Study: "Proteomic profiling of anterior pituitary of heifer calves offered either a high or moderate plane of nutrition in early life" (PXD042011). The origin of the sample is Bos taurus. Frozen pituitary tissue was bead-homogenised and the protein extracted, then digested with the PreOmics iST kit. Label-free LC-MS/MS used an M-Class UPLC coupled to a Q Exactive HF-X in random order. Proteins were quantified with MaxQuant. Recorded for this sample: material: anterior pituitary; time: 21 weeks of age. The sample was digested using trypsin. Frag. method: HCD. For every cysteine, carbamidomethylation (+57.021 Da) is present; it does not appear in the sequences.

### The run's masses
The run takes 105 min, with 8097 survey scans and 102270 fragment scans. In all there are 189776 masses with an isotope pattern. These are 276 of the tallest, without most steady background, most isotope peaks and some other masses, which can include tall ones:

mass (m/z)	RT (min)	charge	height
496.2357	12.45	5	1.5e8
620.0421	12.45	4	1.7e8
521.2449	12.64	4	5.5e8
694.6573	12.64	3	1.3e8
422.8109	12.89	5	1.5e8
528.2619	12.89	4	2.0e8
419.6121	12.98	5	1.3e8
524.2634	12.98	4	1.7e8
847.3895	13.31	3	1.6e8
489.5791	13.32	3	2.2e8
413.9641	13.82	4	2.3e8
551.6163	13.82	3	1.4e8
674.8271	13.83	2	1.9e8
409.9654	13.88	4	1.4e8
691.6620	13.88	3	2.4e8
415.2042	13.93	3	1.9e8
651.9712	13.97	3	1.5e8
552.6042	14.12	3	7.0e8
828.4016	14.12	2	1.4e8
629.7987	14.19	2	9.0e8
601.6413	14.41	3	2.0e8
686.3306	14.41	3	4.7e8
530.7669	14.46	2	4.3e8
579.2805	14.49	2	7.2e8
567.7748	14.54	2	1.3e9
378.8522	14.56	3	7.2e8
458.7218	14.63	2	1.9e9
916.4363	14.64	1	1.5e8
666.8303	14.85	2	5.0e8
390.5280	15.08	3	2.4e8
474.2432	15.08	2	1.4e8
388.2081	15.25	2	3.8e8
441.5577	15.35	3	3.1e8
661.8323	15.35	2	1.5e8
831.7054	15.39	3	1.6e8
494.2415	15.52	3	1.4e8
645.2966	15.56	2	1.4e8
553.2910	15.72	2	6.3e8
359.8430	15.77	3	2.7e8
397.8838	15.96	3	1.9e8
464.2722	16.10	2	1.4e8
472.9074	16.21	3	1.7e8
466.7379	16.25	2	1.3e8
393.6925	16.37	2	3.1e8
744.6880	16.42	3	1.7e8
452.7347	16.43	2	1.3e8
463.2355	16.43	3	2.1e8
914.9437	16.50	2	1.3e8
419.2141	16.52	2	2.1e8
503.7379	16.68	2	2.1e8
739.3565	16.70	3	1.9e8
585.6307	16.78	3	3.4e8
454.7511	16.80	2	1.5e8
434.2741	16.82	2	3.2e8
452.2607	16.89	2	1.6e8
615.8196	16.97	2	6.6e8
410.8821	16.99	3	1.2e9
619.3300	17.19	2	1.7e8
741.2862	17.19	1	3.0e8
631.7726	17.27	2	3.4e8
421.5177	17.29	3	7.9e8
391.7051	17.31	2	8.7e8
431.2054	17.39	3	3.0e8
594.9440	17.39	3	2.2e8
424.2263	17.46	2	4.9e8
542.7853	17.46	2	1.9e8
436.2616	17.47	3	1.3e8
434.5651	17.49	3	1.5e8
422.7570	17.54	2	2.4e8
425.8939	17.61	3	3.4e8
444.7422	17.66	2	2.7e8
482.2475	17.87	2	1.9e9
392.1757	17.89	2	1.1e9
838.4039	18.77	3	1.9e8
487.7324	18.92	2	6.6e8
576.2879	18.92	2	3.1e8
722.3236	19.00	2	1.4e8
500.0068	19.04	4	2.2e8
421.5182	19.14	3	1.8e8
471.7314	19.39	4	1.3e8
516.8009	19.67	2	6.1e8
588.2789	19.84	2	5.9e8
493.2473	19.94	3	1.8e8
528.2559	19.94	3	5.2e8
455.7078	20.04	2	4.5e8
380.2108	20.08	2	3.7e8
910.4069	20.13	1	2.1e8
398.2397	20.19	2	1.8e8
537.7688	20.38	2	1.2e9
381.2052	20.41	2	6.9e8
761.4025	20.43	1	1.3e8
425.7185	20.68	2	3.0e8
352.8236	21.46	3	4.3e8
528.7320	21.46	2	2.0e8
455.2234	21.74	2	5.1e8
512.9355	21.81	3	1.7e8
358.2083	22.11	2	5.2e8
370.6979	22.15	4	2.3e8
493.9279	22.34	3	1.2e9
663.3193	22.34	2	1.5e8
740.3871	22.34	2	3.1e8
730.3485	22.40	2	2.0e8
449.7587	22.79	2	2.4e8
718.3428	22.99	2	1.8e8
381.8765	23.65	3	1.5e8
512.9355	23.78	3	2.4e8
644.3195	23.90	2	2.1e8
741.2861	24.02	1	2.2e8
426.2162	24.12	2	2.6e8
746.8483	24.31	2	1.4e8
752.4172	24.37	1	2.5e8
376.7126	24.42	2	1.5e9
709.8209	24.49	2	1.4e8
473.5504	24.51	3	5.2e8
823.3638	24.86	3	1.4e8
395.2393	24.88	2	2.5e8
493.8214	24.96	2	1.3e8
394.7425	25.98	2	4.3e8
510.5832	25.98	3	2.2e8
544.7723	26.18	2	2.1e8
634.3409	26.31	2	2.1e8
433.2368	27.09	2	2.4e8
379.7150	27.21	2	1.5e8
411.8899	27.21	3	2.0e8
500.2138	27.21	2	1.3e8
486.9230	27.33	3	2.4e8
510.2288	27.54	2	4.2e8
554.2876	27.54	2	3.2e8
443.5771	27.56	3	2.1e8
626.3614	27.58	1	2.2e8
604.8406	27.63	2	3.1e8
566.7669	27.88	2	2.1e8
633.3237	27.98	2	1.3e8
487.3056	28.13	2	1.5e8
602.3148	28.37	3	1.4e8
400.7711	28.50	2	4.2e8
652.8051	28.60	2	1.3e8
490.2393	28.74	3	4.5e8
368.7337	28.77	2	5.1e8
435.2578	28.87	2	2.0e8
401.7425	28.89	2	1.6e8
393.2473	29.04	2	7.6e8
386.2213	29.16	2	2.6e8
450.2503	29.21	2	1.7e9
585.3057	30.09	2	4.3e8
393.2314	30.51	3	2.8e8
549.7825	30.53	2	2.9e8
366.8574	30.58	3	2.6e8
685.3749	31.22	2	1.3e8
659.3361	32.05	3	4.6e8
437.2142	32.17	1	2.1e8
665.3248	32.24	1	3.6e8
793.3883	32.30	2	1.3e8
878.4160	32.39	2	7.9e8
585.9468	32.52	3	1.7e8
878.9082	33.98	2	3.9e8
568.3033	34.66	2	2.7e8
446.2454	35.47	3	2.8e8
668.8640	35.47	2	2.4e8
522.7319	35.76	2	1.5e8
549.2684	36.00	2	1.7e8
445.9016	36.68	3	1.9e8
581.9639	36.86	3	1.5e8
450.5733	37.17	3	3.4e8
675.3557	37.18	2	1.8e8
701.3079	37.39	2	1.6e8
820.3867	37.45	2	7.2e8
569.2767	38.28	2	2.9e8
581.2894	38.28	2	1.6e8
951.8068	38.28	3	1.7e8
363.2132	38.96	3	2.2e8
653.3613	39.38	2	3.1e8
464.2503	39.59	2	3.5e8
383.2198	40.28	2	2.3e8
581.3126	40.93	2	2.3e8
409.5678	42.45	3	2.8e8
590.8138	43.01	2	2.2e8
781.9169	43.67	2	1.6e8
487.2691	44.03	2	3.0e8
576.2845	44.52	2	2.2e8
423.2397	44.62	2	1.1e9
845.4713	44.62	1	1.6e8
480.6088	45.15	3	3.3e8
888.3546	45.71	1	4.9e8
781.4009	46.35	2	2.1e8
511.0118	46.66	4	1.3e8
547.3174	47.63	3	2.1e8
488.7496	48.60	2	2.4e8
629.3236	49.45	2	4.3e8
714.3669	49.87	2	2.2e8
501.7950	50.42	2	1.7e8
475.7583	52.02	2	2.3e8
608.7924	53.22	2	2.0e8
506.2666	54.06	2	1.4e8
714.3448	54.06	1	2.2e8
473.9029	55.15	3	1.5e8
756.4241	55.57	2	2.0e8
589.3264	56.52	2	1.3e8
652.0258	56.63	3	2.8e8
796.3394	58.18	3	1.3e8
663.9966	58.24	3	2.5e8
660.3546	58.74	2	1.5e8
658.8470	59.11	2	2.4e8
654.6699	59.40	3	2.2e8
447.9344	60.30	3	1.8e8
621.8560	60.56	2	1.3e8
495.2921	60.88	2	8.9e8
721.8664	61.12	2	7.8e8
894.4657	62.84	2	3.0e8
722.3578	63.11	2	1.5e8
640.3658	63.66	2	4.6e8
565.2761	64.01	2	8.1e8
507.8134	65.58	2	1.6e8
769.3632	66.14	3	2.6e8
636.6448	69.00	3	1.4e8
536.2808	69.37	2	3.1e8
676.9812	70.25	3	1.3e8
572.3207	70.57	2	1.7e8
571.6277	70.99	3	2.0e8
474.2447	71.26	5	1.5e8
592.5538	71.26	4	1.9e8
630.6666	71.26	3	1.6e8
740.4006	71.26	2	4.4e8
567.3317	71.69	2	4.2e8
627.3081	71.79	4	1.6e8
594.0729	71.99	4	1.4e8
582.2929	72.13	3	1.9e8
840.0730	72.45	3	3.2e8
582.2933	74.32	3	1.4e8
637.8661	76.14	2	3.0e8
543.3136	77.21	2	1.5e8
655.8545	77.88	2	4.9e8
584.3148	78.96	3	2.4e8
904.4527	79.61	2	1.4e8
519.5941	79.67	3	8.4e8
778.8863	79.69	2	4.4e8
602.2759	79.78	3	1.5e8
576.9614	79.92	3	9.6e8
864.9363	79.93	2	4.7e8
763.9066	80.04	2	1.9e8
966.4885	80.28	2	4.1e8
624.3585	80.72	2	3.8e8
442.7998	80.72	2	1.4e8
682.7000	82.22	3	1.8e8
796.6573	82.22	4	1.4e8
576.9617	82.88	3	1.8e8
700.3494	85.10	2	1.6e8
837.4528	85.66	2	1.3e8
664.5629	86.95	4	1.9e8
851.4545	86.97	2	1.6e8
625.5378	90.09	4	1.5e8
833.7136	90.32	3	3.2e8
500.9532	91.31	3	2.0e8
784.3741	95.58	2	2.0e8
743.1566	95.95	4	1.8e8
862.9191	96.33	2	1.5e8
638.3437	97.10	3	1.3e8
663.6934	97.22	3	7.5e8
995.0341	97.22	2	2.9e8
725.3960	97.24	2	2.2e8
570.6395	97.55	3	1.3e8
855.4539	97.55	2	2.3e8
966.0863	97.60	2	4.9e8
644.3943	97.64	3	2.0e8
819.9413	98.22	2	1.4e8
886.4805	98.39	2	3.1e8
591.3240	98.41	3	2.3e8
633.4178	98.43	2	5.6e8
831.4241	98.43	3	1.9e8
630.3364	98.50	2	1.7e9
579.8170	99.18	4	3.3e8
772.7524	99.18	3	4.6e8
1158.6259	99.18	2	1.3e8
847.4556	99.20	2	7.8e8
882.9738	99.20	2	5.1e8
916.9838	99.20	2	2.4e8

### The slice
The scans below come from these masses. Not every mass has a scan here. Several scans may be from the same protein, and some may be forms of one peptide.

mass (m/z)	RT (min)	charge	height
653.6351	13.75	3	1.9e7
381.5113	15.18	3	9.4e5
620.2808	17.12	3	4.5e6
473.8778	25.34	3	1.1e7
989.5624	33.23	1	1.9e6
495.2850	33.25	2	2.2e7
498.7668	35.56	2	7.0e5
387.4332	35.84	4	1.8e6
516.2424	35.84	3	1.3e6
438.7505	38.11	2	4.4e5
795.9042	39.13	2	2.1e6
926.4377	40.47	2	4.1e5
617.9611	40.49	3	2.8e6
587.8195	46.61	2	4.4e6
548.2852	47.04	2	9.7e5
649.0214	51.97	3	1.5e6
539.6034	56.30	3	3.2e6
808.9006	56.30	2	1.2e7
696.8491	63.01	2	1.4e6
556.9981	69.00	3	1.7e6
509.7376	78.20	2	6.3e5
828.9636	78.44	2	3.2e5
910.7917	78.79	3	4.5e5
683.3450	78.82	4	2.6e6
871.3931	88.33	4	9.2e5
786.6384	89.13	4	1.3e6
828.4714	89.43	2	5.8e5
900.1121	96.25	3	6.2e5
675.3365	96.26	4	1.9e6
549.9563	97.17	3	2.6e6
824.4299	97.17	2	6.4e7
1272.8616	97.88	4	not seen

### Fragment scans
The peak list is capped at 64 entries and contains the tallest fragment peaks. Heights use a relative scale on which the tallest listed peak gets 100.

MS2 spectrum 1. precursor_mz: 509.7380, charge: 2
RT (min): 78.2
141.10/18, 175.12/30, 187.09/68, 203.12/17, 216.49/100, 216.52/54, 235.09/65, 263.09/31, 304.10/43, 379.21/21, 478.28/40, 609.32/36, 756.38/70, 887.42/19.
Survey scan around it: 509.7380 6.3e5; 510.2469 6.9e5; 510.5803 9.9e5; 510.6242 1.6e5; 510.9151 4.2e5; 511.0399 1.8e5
Peaks accounted for: 175.12 is y(1); 478.28 is y(4); 609.32 is y(5); 756.38 is y(6); 887.42 is y(7); 263.09 is b(2); 235.09 is a(2)
Candidate peptides:
- MMFMGFVR (99%)

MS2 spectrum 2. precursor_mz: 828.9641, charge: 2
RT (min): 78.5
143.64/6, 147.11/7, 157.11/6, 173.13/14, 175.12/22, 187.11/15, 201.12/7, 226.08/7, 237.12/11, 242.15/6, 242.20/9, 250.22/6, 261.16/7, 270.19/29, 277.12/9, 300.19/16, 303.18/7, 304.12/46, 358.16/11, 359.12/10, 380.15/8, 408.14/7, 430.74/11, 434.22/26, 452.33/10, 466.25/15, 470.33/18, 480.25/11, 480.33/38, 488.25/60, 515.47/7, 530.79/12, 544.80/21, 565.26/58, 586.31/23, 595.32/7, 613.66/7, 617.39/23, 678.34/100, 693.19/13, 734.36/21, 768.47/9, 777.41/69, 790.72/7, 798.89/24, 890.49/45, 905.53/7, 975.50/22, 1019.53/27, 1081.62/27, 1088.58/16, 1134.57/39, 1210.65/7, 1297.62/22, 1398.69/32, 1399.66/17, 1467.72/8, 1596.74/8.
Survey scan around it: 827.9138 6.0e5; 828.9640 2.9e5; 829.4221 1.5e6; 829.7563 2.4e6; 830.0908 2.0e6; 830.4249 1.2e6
Peaks accounted for: 147.11 is y(1); 470.33 is y(4); 1081.62 is y(10); 1210.65 is y(11); 187.11 is b(2); 300.19 is b(3)
Candidate peptides:
- SVIFEPDAISQPIIK (90%)

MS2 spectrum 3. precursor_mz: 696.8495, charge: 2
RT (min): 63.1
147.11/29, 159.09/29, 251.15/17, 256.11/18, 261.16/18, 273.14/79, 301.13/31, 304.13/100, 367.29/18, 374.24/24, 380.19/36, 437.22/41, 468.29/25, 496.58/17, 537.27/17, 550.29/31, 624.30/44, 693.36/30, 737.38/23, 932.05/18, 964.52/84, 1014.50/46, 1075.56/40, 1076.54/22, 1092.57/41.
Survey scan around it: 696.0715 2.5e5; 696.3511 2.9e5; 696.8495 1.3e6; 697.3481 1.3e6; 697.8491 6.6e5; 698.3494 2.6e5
Peaks accounted for: 147.11 is y(1); 537.27 is y(5); 624.30 is y(6); 737.38 is y(7); 964.52 is y(10); 1092.57 is y(11); 301.13 is b(2); 1075.56 is y(11)-NH3; 273.14 is a(2); 159.09 is imm(W)
Candidate peptides:
- NWQGGILSGGFEK (99%)

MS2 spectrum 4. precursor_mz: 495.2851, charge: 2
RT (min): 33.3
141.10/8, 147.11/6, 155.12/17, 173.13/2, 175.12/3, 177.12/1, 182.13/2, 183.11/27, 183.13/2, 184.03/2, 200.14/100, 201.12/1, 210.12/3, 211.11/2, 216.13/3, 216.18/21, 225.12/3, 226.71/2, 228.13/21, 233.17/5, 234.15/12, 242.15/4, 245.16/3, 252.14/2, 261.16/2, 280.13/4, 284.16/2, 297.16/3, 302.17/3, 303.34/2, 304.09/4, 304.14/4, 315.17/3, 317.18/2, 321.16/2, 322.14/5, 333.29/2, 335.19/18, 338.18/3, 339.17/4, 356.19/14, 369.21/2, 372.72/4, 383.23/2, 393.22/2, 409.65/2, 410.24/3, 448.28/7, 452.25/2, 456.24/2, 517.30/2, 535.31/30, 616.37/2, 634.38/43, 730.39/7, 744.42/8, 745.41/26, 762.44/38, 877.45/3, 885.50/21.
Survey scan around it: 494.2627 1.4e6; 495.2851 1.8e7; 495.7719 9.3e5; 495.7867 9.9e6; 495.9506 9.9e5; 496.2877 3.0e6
Peaks accounted for: 147.11 is y(1); 234.15 is y(2); 335.19 is y(3); 448.28 is y(4); 535.31 is y(5); 634.38 is y(6); 762.44 is y(7); 228.13 is b(2); 356.19 is b(3); 216.13 is y(2)-H2O; 317.18 is y(3)-H2O; 517.30 is y(5)-H2O; 616.37 is y(6)-H2O; 745.41 is y(7)-NH3; 372.72 is y(7)-H2O++; 210.12 is b(2)-H2O; 211.11 is b(2)-NH3; 338.18 is b(3)-H2O; 339.17 is b(3)-NH3; 200.14 is a(2); 173.13 is int(SL-CO); 183.11 is int(SL-H2O); 201.12 is int(SL); 242.15 is int(LQ); 284.16 is int(SLT-H2O); 297.16 is int(QVS-H2O); 302.17 is int(SLT); 315.17 is int(QVS)
Candidate peptides:
- NLQVSLTSK (99%)

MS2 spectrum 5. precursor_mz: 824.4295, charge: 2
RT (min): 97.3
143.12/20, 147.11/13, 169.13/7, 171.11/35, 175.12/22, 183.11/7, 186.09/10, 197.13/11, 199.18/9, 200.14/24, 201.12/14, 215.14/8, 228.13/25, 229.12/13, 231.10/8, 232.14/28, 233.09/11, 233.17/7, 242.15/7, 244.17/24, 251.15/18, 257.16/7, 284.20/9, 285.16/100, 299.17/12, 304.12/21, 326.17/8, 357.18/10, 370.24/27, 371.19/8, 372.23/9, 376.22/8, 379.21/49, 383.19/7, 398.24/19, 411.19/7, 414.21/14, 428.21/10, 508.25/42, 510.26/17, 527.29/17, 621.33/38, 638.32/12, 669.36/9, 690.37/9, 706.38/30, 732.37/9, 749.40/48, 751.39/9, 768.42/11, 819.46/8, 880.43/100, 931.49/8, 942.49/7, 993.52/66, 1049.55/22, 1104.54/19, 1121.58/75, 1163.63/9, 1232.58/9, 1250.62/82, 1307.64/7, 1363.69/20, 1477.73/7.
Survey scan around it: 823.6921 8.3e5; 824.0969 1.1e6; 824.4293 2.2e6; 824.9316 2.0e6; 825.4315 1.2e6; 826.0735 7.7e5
Peaks accounted for: 175.12 is y(1); 232.14 is y(2); 379.21 is y(3); 508.25 is y(4); 621.33 is y(5); 749.40 is y(6); 880.43 is y(7); 993.52 is y(8); 1121.58 is y(9); 1250.62 is y(10); 1363.69 is y(11); 171.11 is b(2); 285.16 is b(3); 398.24 is b(4); 527.29 is b(5); 732.37 is y(6)-NH3; 1104.54 is y(9)-NH3; 510.26 is b(5)-NH3; 638.32 is b(6)-NH3; 143.12 is a(2); 257.16 is a(3); 370.24 is a(4); 186.09 is int(AN); 200.14 is int(NL-CO); 228.13 is int(NL); 242.15 is int(QL); 299.17 is int(ANL); 357.18 is int(NLE); 371.19 is int(LEQ); 428.21 is int(ANLE)
Candidate peptides:
- VANLEQLMQLEFGR (99%)
Probable second peptide in the scan: IHYLYLQNNFITELPVESFK, 3+, precursor 823.43. Ions: 147.11 is y(1); 251.15 is b(2); 690.37 is b(5); 706.38 is y(6); 819.46 is y(7); 1049.55 is y(9)

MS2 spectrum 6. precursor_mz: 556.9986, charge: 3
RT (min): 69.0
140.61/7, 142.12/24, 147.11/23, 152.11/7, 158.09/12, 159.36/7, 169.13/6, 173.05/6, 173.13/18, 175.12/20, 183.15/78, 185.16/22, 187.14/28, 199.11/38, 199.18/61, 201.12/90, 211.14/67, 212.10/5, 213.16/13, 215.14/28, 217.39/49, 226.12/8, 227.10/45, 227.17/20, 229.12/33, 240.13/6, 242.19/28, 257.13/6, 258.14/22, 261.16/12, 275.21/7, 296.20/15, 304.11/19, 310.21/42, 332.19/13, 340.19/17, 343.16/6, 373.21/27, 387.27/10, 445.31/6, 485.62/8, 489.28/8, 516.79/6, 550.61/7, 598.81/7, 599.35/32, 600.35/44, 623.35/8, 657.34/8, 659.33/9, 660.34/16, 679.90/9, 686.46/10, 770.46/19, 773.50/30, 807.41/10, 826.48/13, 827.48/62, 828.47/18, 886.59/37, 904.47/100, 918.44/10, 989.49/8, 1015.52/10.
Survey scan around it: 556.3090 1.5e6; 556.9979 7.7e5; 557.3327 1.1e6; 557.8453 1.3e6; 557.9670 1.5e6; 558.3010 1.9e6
Peaks accounted for: 175.12 is y(1); 489.28 is y(4); 660.34 is y(6); 807.41 is y(7); 904.47 is y(8); 516.79 is y(9)++; 485.62 is y(13)+++; 215.14 is b(2); 158.09 is y(1)-NH3; 1015.52 is y(9)-NH3; 187.14 is a(2)
Candidate peptides:
- LTPLVLKPFGNSINR (99%)
Probable second peptide in the scan: LLSLGAQANFFHPEK, 3+, precursor 557.97. Ions: 147.11 is y(1); 227.17 is b(2); 373.21 is y(3); 657.34 is y(5); 918.44 is y(7); 989.49 is y(8)

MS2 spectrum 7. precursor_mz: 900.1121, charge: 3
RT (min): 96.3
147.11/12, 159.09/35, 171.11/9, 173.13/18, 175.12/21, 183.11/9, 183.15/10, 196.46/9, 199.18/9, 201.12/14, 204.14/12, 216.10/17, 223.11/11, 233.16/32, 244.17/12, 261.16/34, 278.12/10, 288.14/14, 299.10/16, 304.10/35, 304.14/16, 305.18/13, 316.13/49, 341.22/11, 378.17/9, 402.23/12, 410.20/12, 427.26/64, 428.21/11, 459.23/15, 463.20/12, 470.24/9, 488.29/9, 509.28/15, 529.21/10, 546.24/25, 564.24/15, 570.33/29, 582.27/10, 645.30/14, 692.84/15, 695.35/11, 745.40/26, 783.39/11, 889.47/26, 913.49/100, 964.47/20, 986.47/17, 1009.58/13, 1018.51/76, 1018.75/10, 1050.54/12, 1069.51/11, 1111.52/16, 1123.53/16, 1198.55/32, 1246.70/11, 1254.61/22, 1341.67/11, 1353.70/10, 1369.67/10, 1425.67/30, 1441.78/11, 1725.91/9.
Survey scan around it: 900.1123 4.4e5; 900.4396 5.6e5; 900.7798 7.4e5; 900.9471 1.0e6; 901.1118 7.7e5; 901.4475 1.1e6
Peaks accounted for: 175.12 is y(1); 745.40 is y(6); 913.49 is y(8); 1050.54 is y(9); 1341.67 is y(12); 1018.51 is y(18)++; 316.13 is b(2); 463.20 is b(3); 564.24 is b(4); 546.24 is b(4)-H2O; 645.30 is b(5)-H2O; 288.14 is a(2); 695.35 is int(PFHEAL); 159.09 is imm(W)
Candidate peptides:
- WEFTVPFHEALSGFHPAPLCSIR (90%)

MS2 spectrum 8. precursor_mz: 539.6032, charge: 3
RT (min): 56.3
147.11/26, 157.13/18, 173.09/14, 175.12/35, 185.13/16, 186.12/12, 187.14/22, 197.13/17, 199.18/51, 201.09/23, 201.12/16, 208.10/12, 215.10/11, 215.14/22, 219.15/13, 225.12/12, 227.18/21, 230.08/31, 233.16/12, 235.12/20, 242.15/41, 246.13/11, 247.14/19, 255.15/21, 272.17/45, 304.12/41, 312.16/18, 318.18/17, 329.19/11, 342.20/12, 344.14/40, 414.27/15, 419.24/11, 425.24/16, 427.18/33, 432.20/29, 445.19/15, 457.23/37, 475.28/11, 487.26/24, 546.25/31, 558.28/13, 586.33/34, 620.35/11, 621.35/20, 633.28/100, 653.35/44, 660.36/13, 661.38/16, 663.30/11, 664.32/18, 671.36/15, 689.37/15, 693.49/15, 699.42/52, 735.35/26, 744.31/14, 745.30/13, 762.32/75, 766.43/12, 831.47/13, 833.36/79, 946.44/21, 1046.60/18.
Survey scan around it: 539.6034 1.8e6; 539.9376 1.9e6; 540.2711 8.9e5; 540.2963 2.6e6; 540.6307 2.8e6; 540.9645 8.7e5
Peaks accounted for: 175.12 is y(1); 272.17 is y(2); 432.20 is y(3); 546.25 is y(4); 633.28 is y(5); 762.32 is y(6); 833.36 is y(7); 946.44 is y(8); 227.18 is b(2); 342.20 is b(3); 457.23 is b(4); 671.36 is b(6); 255.15 is y(2)-NH3; 744.31 is y(6)-H2O; 745.30 is y(6)-NH3; 653.35 is b(6)-H2O; 766.43 is b(7)-H2O; 199.18 is a(2); 157.13 is int(IA-CO); 173.09 is int(AE-CO); 185.13 is int(IA); 187.14 is int(LT-CO); 197.13 is int(LT-H2O); 201.09 is int(AE); 215.14 is int(LT); 344.14 is int(LDD); 445.19 is int(DDLT)
Candidate peptides:
- ILDDLTIAESNCPR (99%)
Probable second peptide in the scan: LQMEAPHIIVGTPGR, 3+, precursor 540.29. Ions: 242.15 is b(2); 329.19 is y(3); 487.26 is y(5); 586.33 is y(6); 699.42 is y(7); 1046.60 is y(10)

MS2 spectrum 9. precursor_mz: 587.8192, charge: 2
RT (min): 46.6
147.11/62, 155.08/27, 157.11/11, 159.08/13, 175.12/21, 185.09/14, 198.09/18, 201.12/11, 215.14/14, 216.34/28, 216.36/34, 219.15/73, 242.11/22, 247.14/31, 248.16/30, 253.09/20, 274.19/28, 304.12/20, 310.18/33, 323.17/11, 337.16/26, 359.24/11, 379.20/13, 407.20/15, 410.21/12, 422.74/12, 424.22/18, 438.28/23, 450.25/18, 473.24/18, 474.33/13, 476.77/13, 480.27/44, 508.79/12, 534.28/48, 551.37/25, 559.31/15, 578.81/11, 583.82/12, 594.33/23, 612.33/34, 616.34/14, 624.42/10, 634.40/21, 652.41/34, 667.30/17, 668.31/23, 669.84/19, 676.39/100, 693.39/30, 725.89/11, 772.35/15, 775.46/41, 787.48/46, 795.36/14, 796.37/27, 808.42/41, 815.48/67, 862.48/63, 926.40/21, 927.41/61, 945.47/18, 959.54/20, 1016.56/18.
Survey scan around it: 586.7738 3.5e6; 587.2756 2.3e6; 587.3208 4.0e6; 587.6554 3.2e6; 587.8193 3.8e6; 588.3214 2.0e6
Peaks accounted for: 147.11 is y(1); 248.16 is y(2); 474.33 is y(4); 676.39 is y(6); 775.46 is y(7); 862.48 is y(8); 959.54 is y(9); 480.27 is y(9)++; 1016.56 is y(10); 508.79 is y(10)++; 159.08 is b(2); 422.74 is y(8)-H2O++; 198.09 is b(3)-H2O; 578.81 is p-H2O++; 242.11 is int(SGP)
Candidate peptides:
- ASGPSVSDLITK (99%)

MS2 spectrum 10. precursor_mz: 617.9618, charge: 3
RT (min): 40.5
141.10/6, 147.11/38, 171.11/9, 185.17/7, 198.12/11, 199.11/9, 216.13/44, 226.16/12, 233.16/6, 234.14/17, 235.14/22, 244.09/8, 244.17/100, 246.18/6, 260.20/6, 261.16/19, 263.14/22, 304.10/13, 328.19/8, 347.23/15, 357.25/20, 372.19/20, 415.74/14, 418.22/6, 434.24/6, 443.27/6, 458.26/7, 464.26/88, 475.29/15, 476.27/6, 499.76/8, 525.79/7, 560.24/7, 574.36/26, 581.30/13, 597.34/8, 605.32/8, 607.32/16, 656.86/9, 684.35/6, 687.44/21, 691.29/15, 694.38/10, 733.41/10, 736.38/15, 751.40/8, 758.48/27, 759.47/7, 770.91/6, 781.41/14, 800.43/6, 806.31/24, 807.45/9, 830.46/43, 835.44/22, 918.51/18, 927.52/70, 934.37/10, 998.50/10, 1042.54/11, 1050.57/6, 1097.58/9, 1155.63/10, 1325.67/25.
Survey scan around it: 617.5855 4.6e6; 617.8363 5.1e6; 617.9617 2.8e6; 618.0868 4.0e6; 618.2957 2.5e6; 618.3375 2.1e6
Peaks accounted for: 147.11 is y(1); 260.20 is y(2); 347.23 is y(3); 475.29 is y(4); 574.36 is y(5); 687.44 is y(6); 758.48 is y(7); 918.51 is y(8); 581.30 is y(10)++; 560.24 is b(6); 691.29 is b(7); 806.31 is b(8); 934.37 is b(9); 458.26 is y(4)-NH3
Candidate peptides:
- GSRGDSMDQCALVQSIK (99%)

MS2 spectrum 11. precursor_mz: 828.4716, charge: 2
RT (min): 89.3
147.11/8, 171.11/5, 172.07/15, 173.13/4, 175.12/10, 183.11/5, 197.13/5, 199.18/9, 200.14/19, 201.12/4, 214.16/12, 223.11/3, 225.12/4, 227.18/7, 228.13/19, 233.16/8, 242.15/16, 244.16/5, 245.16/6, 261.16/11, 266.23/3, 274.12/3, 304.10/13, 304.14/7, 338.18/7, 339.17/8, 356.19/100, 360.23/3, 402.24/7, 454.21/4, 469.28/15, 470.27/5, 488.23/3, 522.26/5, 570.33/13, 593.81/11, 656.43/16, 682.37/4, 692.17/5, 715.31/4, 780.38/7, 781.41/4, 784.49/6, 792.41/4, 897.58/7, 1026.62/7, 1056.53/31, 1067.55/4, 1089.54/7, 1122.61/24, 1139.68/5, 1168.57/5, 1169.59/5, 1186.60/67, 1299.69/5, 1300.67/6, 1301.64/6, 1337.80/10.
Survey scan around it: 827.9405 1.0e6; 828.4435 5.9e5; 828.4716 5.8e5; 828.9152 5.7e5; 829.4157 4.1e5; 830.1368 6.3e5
Peaks accounted for: 147.11 is y(1); 656.43 is y(6); 784.49 is y(7); 897.58 is y(8); 1026.62 is y(9); 1139.68 is y(10); 1337.80 is y(12); 172.07 is b(2)
Candidate peptides:
- GNFPTLELQPSLIVK (90%)

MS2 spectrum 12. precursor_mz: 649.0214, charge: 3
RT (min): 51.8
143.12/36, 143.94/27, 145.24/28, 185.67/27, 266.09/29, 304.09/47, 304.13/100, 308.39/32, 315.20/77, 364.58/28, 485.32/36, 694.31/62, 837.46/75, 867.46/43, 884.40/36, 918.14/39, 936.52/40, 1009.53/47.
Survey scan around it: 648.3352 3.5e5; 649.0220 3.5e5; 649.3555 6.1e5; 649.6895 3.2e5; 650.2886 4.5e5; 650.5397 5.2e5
Peaks accounted for: no ion series assigned
Candidate peptides: none found

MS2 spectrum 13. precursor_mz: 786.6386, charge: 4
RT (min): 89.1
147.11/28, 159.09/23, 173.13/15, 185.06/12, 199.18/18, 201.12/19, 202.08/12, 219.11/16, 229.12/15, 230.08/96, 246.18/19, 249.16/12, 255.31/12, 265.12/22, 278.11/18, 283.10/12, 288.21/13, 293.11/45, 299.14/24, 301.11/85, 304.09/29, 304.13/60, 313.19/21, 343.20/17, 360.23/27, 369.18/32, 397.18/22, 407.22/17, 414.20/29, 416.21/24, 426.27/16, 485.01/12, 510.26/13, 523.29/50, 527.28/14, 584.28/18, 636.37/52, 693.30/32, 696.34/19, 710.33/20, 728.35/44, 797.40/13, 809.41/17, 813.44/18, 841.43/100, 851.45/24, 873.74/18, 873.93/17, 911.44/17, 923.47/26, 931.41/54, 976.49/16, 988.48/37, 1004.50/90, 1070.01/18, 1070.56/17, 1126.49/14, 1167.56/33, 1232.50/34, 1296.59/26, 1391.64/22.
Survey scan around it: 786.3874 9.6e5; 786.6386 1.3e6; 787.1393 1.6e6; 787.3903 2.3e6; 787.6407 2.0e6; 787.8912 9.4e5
Peaks accounted for: 147.11 is y(1); 246.18 is y(2); 360.23 is y(3); 523.29 is y(4); 636.37 is y(5); 851.45 is y(7); 1391.64 is y(12); 696.34 is y(12)++; 809.41 is y(14)++; 873.93 is y(15)++; 923.47 is y(16)++; 728.35 is b(7); 841.43 is b(8); 1004.50 is b(9); 1167.56 is b(10); 584.28 is b(10)++; 1296.59 is b(11); 873.74 is b(23)+++; 343.20 is y(3)-NH3; 710.33 is b(7)-H2O; 813.44 is a(8); 976.49 is a(9); 173.13 is int(SL-CO); 201.12 is int(SL); 202.08 is int(SN); 229.12 is int(EV); 265.12 is int(YE-CO); 278.11 is int(YN); 293.11 is int(YE); 159.09 is imm(W)
Candidate peptides:
- GRWPGSSLYYEVEILSHDSNSQLYNVK selected as M+2 (99%)

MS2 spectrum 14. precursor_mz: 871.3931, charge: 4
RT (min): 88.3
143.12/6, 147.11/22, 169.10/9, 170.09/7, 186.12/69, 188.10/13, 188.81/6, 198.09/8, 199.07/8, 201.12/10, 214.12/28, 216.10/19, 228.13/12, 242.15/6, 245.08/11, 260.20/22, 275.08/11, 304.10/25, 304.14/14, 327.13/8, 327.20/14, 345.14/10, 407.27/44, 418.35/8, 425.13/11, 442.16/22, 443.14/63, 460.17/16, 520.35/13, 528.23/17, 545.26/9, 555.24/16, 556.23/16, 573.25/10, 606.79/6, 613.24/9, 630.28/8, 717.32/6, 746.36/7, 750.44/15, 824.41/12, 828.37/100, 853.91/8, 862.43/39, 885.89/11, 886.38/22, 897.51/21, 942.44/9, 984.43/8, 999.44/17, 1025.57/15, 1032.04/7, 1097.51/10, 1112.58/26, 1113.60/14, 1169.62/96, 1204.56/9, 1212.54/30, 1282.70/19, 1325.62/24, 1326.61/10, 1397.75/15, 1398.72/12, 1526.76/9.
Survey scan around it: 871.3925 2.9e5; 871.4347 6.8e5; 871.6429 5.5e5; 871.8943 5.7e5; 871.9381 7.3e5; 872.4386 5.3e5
Peaks accounted for: 828.37 is y(14)++; 885.89 is y(15)++; 942.44 is y(16)++; 999.44 is y(17)++; 214.12 is b(2); 327.20 is b(3); 824.41 is b(7); 984.43 is b(8); 1097.51 is b(9); 1212.54 is b(10); 606.79 is b(10)++; 1325.62 is b(11); 545.26 is y(9)-H2O++; 186.12 is a(2)
Candidate peptides:
- NVLTCHVCLDICNIDPSCGFGSWRPSFRD (90%)

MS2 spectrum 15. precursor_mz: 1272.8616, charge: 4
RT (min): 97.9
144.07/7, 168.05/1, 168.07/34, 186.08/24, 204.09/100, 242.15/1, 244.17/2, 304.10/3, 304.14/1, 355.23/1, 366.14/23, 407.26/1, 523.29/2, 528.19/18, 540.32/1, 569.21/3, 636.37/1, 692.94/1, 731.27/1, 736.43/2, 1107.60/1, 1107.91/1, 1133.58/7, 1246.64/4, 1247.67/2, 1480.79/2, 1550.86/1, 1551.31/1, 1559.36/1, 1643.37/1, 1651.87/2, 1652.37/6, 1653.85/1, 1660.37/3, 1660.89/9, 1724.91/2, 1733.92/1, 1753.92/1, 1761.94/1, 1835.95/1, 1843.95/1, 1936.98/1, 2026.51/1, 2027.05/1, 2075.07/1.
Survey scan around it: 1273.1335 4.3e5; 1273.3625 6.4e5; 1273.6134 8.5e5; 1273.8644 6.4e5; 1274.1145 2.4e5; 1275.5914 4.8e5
Peaks accounted for: 407.26 is y(3); 736.43 is y(6); 1133.58 is y(11); 1246.64 is y(12); 242.15 is b(2); 355.23 is b(3); 540.32 is b(5); 1247.67 is b(25)++; 523.29 is b(5)-NH3; 636.37 is b(6)-NH3; 144.07 is HexNAc fragment; 168.07 is HexNAc-2H2O; 186.08 is HexNAc-H2O; 204.09 is HexNAc; 366.14 is HexHexNAc; 528.19 is Hex2HexNAc; 1660.37 is Y1++; 1761.94 is Y2++; 1660.89 is Y1++ isotope
Candidate peptides:
- QLINALQINNTAVGHALVLPAGGDLTDFLK, glycosylated (about 1972 Da of glycan, composition uncertain) (90%)

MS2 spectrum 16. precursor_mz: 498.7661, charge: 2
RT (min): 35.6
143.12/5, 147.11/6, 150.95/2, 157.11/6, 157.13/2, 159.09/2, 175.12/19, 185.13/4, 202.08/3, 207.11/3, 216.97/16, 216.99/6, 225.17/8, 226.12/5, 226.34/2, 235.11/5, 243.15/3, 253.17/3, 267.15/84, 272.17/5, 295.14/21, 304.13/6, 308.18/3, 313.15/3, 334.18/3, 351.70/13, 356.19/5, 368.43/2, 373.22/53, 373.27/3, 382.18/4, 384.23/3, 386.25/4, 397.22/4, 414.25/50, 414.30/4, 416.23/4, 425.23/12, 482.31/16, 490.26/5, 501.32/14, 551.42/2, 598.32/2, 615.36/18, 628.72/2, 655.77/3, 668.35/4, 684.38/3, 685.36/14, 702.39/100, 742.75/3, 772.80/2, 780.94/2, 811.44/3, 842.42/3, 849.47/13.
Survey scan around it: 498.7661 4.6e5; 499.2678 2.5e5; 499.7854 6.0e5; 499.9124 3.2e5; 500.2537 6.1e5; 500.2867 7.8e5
Peaks accounted for: 175.12 is y(1); 373.22 is y(3); 501.32 is y(4); 615.36 is y(5); 308.18 is y(5)++; 702.39 is y(6); 351.70 is y(6)++; 849.47 is y(7); 425.23 is y(7)++; 295.14 is b(2); 382.18 is b(3); 157.11 is y(1)-H2O; 356.19 is y(3)-NH3; 598.32 is y(5)-NH3; 684.38 is y(6)-H2O; 685.36 is y(6)-NH3; 416.23 is y(7)-H2O++; 267.15 is a(2); 490.26 is p-NH3++; 202.08 is int(SN); 207.11 is int(FS-CO); 235.11 is int(FS); 243.15 is int(NK)
Candidate peptides:
- FFSNKPTR (99%)

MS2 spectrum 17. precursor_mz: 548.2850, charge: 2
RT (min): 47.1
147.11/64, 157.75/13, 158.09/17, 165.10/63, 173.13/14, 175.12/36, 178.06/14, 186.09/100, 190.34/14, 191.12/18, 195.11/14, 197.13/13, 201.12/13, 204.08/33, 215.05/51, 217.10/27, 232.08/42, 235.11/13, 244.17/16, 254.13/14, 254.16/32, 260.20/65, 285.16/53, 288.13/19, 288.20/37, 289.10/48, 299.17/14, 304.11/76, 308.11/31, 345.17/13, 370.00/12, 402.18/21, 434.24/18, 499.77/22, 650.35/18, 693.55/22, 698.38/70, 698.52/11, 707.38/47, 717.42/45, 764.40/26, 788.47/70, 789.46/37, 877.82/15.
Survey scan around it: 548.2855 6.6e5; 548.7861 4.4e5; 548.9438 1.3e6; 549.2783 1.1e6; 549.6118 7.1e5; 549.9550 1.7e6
Peaks accounted for: 175.12 is y(1); 434.24 is y(4); 717.42 is y(7); 788.47 is y(8); 308.11 is b(2); 158.09 is y(1)-NH3
Candidate peptides:
- FCAGILSTAR (80%)

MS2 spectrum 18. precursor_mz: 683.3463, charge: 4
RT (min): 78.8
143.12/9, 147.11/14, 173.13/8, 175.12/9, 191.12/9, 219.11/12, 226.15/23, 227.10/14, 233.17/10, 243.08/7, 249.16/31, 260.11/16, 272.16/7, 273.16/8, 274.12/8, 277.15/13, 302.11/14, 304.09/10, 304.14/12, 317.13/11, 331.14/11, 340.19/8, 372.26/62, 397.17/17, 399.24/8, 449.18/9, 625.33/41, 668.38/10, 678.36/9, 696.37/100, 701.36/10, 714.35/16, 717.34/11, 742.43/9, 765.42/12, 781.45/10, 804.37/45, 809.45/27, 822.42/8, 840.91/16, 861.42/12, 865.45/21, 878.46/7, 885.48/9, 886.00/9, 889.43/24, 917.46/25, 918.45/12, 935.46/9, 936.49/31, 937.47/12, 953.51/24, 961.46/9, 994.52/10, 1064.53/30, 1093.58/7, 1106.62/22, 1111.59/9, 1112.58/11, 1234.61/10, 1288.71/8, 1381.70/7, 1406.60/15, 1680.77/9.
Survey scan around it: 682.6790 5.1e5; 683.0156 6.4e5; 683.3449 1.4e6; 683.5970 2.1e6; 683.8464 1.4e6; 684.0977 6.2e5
Peaks accounted for: 147.11 is y(1); 372.26 is y(3); 717.34 is y(6); 804.37 is y(7); 917.46 is y(8); 1064.53 is y(9); 1381.70 is y(12); 840.91 is y(15)++; 889.43 is y(16)++; 961.46 is y(18)++; 399.24 is b(3); 625.33 is b(5); 696.37 is b(6); 809.45 is b(7); 953.51 is b(9); 191.12 is b(3)-H2O++; 678.36 is b(6)-H2O; 936.49 is b(9)-NH3; 668.38 is a(6); 781.45 is a(7); 226.15 is int(PK); 227.10 is int(PE); 272.16 is int(ALS); 340.19 is int(IPE); 397.17 is int(PPSD)
Candidate peptides:
- ERIPEALSGPPSDFGLFLSDDDPKK (99%)

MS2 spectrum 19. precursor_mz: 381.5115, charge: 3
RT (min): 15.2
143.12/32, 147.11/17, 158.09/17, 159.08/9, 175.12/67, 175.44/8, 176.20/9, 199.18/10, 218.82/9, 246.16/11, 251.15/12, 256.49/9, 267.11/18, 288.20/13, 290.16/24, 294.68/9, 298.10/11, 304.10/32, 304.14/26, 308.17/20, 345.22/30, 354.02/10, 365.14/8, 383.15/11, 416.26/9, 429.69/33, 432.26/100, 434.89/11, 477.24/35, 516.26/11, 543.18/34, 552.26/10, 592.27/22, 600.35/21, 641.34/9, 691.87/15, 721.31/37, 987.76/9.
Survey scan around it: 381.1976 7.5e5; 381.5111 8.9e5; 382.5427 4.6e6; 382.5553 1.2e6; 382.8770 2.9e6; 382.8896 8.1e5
Peaks accounted for: 175.12 is y(1); 288.20 is y(2); 345.22 is y(3); 432.26 is y(4); 600.35 is y(6); 383.15 is b(3); 543.18 is b(4); 158.09 is y(1)-NH3; 365.14 is b(3)-H2O
Candidate peptides:
- NMHCPASGIR (99%)

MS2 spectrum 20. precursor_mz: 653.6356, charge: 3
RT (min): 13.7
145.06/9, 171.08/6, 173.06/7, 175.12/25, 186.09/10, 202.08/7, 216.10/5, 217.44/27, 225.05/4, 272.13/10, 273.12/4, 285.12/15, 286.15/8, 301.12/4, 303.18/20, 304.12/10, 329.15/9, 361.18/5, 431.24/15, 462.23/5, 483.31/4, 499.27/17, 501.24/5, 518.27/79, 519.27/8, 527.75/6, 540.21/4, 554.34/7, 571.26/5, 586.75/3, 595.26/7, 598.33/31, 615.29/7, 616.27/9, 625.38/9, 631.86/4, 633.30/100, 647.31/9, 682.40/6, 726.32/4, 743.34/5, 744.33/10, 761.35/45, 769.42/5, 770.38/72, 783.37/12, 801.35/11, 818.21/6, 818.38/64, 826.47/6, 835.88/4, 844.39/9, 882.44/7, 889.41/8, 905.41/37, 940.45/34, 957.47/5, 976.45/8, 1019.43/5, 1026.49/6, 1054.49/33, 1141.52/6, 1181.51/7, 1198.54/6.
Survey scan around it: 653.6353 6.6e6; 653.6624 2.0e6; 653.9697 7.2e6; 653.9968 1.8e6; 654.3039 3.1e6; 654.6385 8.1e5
Peaks accounted for: 175.12 is y(1); 303.18 is y(2); 431.24 is y(3); 518.27 is y(4); 633.30 is y(5); 761.35 is y(6); 818.38 is y(7); 905.41 is y(8); 595.26 is y(11)++; 844.39 is y(16)++; 173.06 is b(2); 272.13 is b(3); 329.15 is b(4); 598.33 is b(6); 770.38 is b(8); 940.45 is b(10); 1054.49 is b(11); 527.75 is b(11)++; 1141.52 is b(12); 571.26 is b(12)++; 1198.54 is b(13); 286.15 is y(2)-NH3; 501.24 is y(4)-NH3; 615.29 is y(5)-H2O; 616.27 is y(5)-NH3; 743.34 is y(6)-H2O; 744.33 is y(6)-NH3; 801.35 is y(7)-NH3; 586.75 is y(11)-NH3++; 835.88 is y(16)-NH3++; 1181.51 is b(13)-NH3; 145.06 is a(2); 1026.49 is a(11); 171.08 is int(P(+15.99)G); 186.09 is int(GQ); 202.08 is int(NS); 216.10 is int(SQ); 273.12 is int(SGQ); 285.12 is int(P(+15.99)GN); 301.12 is int(GQD)
Candidate peptides:
- GDVGIRGDP(+15.99)GNSGQDSQQR (75%)

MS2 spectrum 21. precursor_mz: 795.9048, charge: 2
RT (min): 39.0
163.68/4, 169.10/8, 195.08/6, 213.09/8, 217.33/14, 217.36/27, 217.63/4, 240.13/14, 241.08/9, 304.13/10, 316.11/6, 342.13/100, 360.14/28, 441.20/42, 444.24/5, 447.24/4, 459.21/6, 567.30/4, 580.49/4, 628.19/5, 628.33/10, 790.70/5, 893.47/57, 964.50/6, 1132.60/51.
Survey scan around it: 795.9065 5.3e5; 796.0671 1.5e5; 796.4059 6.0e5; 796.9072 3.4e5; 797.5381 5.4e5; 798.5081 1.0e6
Peaks accounted for: 444.24 is y(4); 628.33 is y(6); 893.47 is y(9); 447.24 is y(9)++; 964.50 is y(10); 1132.60 is y(12); 360.14 is b(3); 459.21 is b(4); 241.08 is b(2)-H2O; 342.13 is b(3)-H2O; 441.20 is b(4)-H2O; 169.10 is int(PA); 240.13 is int(PAA)
Candidate peptides:
- (+42.01)-SETVPAAPPAPSPAEK (90%)

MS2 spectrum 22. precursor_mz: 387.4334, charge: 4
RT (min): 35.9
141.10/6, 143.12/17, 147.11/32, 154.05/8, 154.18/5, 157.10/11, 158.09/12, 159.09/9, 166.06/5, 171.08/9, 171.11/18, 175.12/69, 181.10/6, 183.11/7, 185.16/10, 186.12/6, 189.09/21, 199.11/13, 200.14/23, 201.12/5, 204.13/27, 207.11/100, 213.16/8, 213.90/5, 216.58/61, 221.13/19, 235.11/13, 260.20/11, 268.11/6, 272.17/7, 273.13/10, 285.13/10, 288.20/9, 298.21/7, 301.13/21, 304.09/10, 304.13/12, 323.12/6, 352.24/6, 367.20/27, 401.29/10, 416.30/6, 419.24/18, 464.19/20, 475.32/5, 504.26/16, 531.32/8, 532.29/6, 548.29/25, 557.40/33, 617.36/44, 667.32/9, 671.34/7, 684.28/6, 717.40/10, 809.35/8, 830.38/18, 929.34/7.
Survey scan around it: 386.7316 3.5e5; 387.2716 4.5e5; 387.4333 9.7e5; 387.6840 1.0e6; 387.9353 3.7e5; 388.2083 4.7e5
Peaks accounted for: 147.11 is y(1); 204.13 is y(2); 367.20 is y(3); 504.26 is y(4); 667.32 is y(5); 830.38 is y(6); 235.11 is b(2); 186.12 is y(2)-H2O; 207.11 is a(2); 464.19 is int(HYY)
Candidate peptides:
- AYPTFHYYHYGK (99%)

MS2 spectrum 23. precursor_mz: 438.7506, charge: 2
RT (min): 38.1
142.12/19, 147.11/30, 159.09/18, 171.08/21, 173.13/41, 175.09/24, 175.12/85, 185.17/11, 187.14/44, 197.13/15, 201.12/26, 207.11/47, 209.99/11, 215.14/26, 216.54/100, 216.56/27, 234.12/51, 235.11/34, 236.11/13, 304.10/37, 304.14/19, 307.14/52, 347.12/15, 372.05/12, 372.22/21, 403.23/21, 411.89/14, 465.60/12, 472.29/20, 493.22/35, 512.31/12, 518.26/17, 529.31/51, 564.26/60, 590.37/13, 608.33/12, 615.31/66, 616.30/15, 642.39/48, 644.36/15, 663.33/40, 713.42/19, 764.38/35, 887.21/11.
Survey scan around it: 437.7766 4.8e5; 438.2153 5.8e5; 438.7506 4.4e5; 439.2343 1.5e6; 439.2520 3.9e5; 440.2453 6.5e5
Peaks accounted for: 175.12 is y(1); 472.29 is y(4); 529.31 is y(5); 642.39 is y(6); 713.42 is y(7); 235.11 is b(2); 207.11 is a(2); 236.11 is b(2) isotope
Candidate peptides:
- YALGPSLR (99%)

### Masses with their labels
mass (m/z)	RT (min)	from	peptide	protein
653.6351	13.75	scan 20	GDVGIRGDP(+15.99)GNSGQDSQQR (uncertain)	COL6A3, if the peptide is right
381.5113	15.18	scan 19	NMHCPASGIR	SPRYD7
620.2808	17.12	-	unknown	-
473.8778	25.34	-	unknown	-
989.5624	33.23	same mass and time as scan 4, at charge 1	NLQVSLTSK	COL6A3
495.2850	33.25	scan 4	NLQVSLTSK	COL6A3
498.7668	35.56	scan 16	FFSNKPTR	COL6A3
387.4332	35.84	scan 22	AYPTFHYYHYGK	PDIA5
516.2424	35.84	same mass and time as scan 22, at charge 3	AYPTFHYYHYGK	PDIA5
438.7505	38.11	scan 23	YALGPSLR	ITPR3
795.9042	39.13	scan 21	(+42.01)-SETVPAAPPAPSPAEK	a variant or close relative of H1-2
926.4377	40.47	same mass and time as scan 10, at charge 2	GSRGDSMDQCALVQSIK	COL6A3
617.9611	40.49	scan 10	GSRGDSMDQCALVQSIK	COL6A3
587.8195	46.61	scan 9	ASGPSVSDLITK	a variant or close relative of H1-2
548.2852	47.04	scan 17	FCAGILSTAR (uncertain)	PDPR, if the peptide is right
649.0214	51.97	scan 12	unknown	-
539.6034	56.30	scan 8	ILDDLTIAESNCPR	COL6A3
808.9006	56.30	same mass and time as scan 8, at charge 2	ILDDLTIAESNCPR	COL6A3
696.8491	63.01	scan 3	NWQGGILSGGFEK	PDPR
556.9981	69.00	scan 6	LTPLVLKPFGNSINR	LBR
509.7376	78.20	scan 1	MMFMGFVR	PRXL2A
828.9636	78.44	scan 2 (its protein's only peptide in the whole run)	SVIFEPDAISQPIIK	NSMAF (rests on one peptide)
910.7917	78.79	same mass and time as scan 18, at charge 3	ERIPEALSGPPSDFGLFLSDDDPKK	TLN1
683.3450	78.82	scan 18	ERIPEALSGPPSDFGLFLSDDDPKK	TLN1
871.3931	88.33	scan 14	NVLTCHVCLDICNIDPSCGFGSWRPSFRD	COL6A3
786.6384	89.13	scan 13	GRWPGSSLYYEVEILSHDSNSQLYNVK selected as M+2	LBR
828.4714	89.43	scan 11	GNFPTLELQPSLIVK	TENT5A
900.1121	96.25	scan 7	WEFTVPFHEALSGFHPAPLCSIR	ARMT1
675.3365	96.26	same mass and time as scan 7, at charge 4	WEFTVPFHEALSGFHPAPLCSIR	ARMT1
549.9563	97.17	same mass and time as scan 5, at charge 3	VANLEQLMQLEFGR	COL6A3
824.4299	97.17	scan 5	VANLEQLMQLEFGR	COL6A3
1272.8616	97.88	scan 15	QLINALQINNTAVGHALVLPAGGDLTDFLK carrying about 1972 Da of N-glycan of unsettled composition	COL6A3

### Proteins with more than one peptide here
- Scans 4, 5, 8, 10, 14, 15 and 16: 7 peptides of Collagen type VI alpha 3 chain (COL6A3, A0AAA9TAB4). These scans cover residues 1814-1827, 2197-2213, 2257-2270, 2304-2312, 2343-2350 and 2379-2437 of its 3061 residues. Scan 20 may belong here too.
- Scans 6 and 13: 2 peptides of Delta(14)-sterol reductase LBR (LBR, A0AAA9TNW6). These scans cover residues 32-58 and 140-154 of its 639 residues.
- Scans 9 and 21: 2 peptides of Histone H1.2 (H1-2, P02253) or of its close relatives.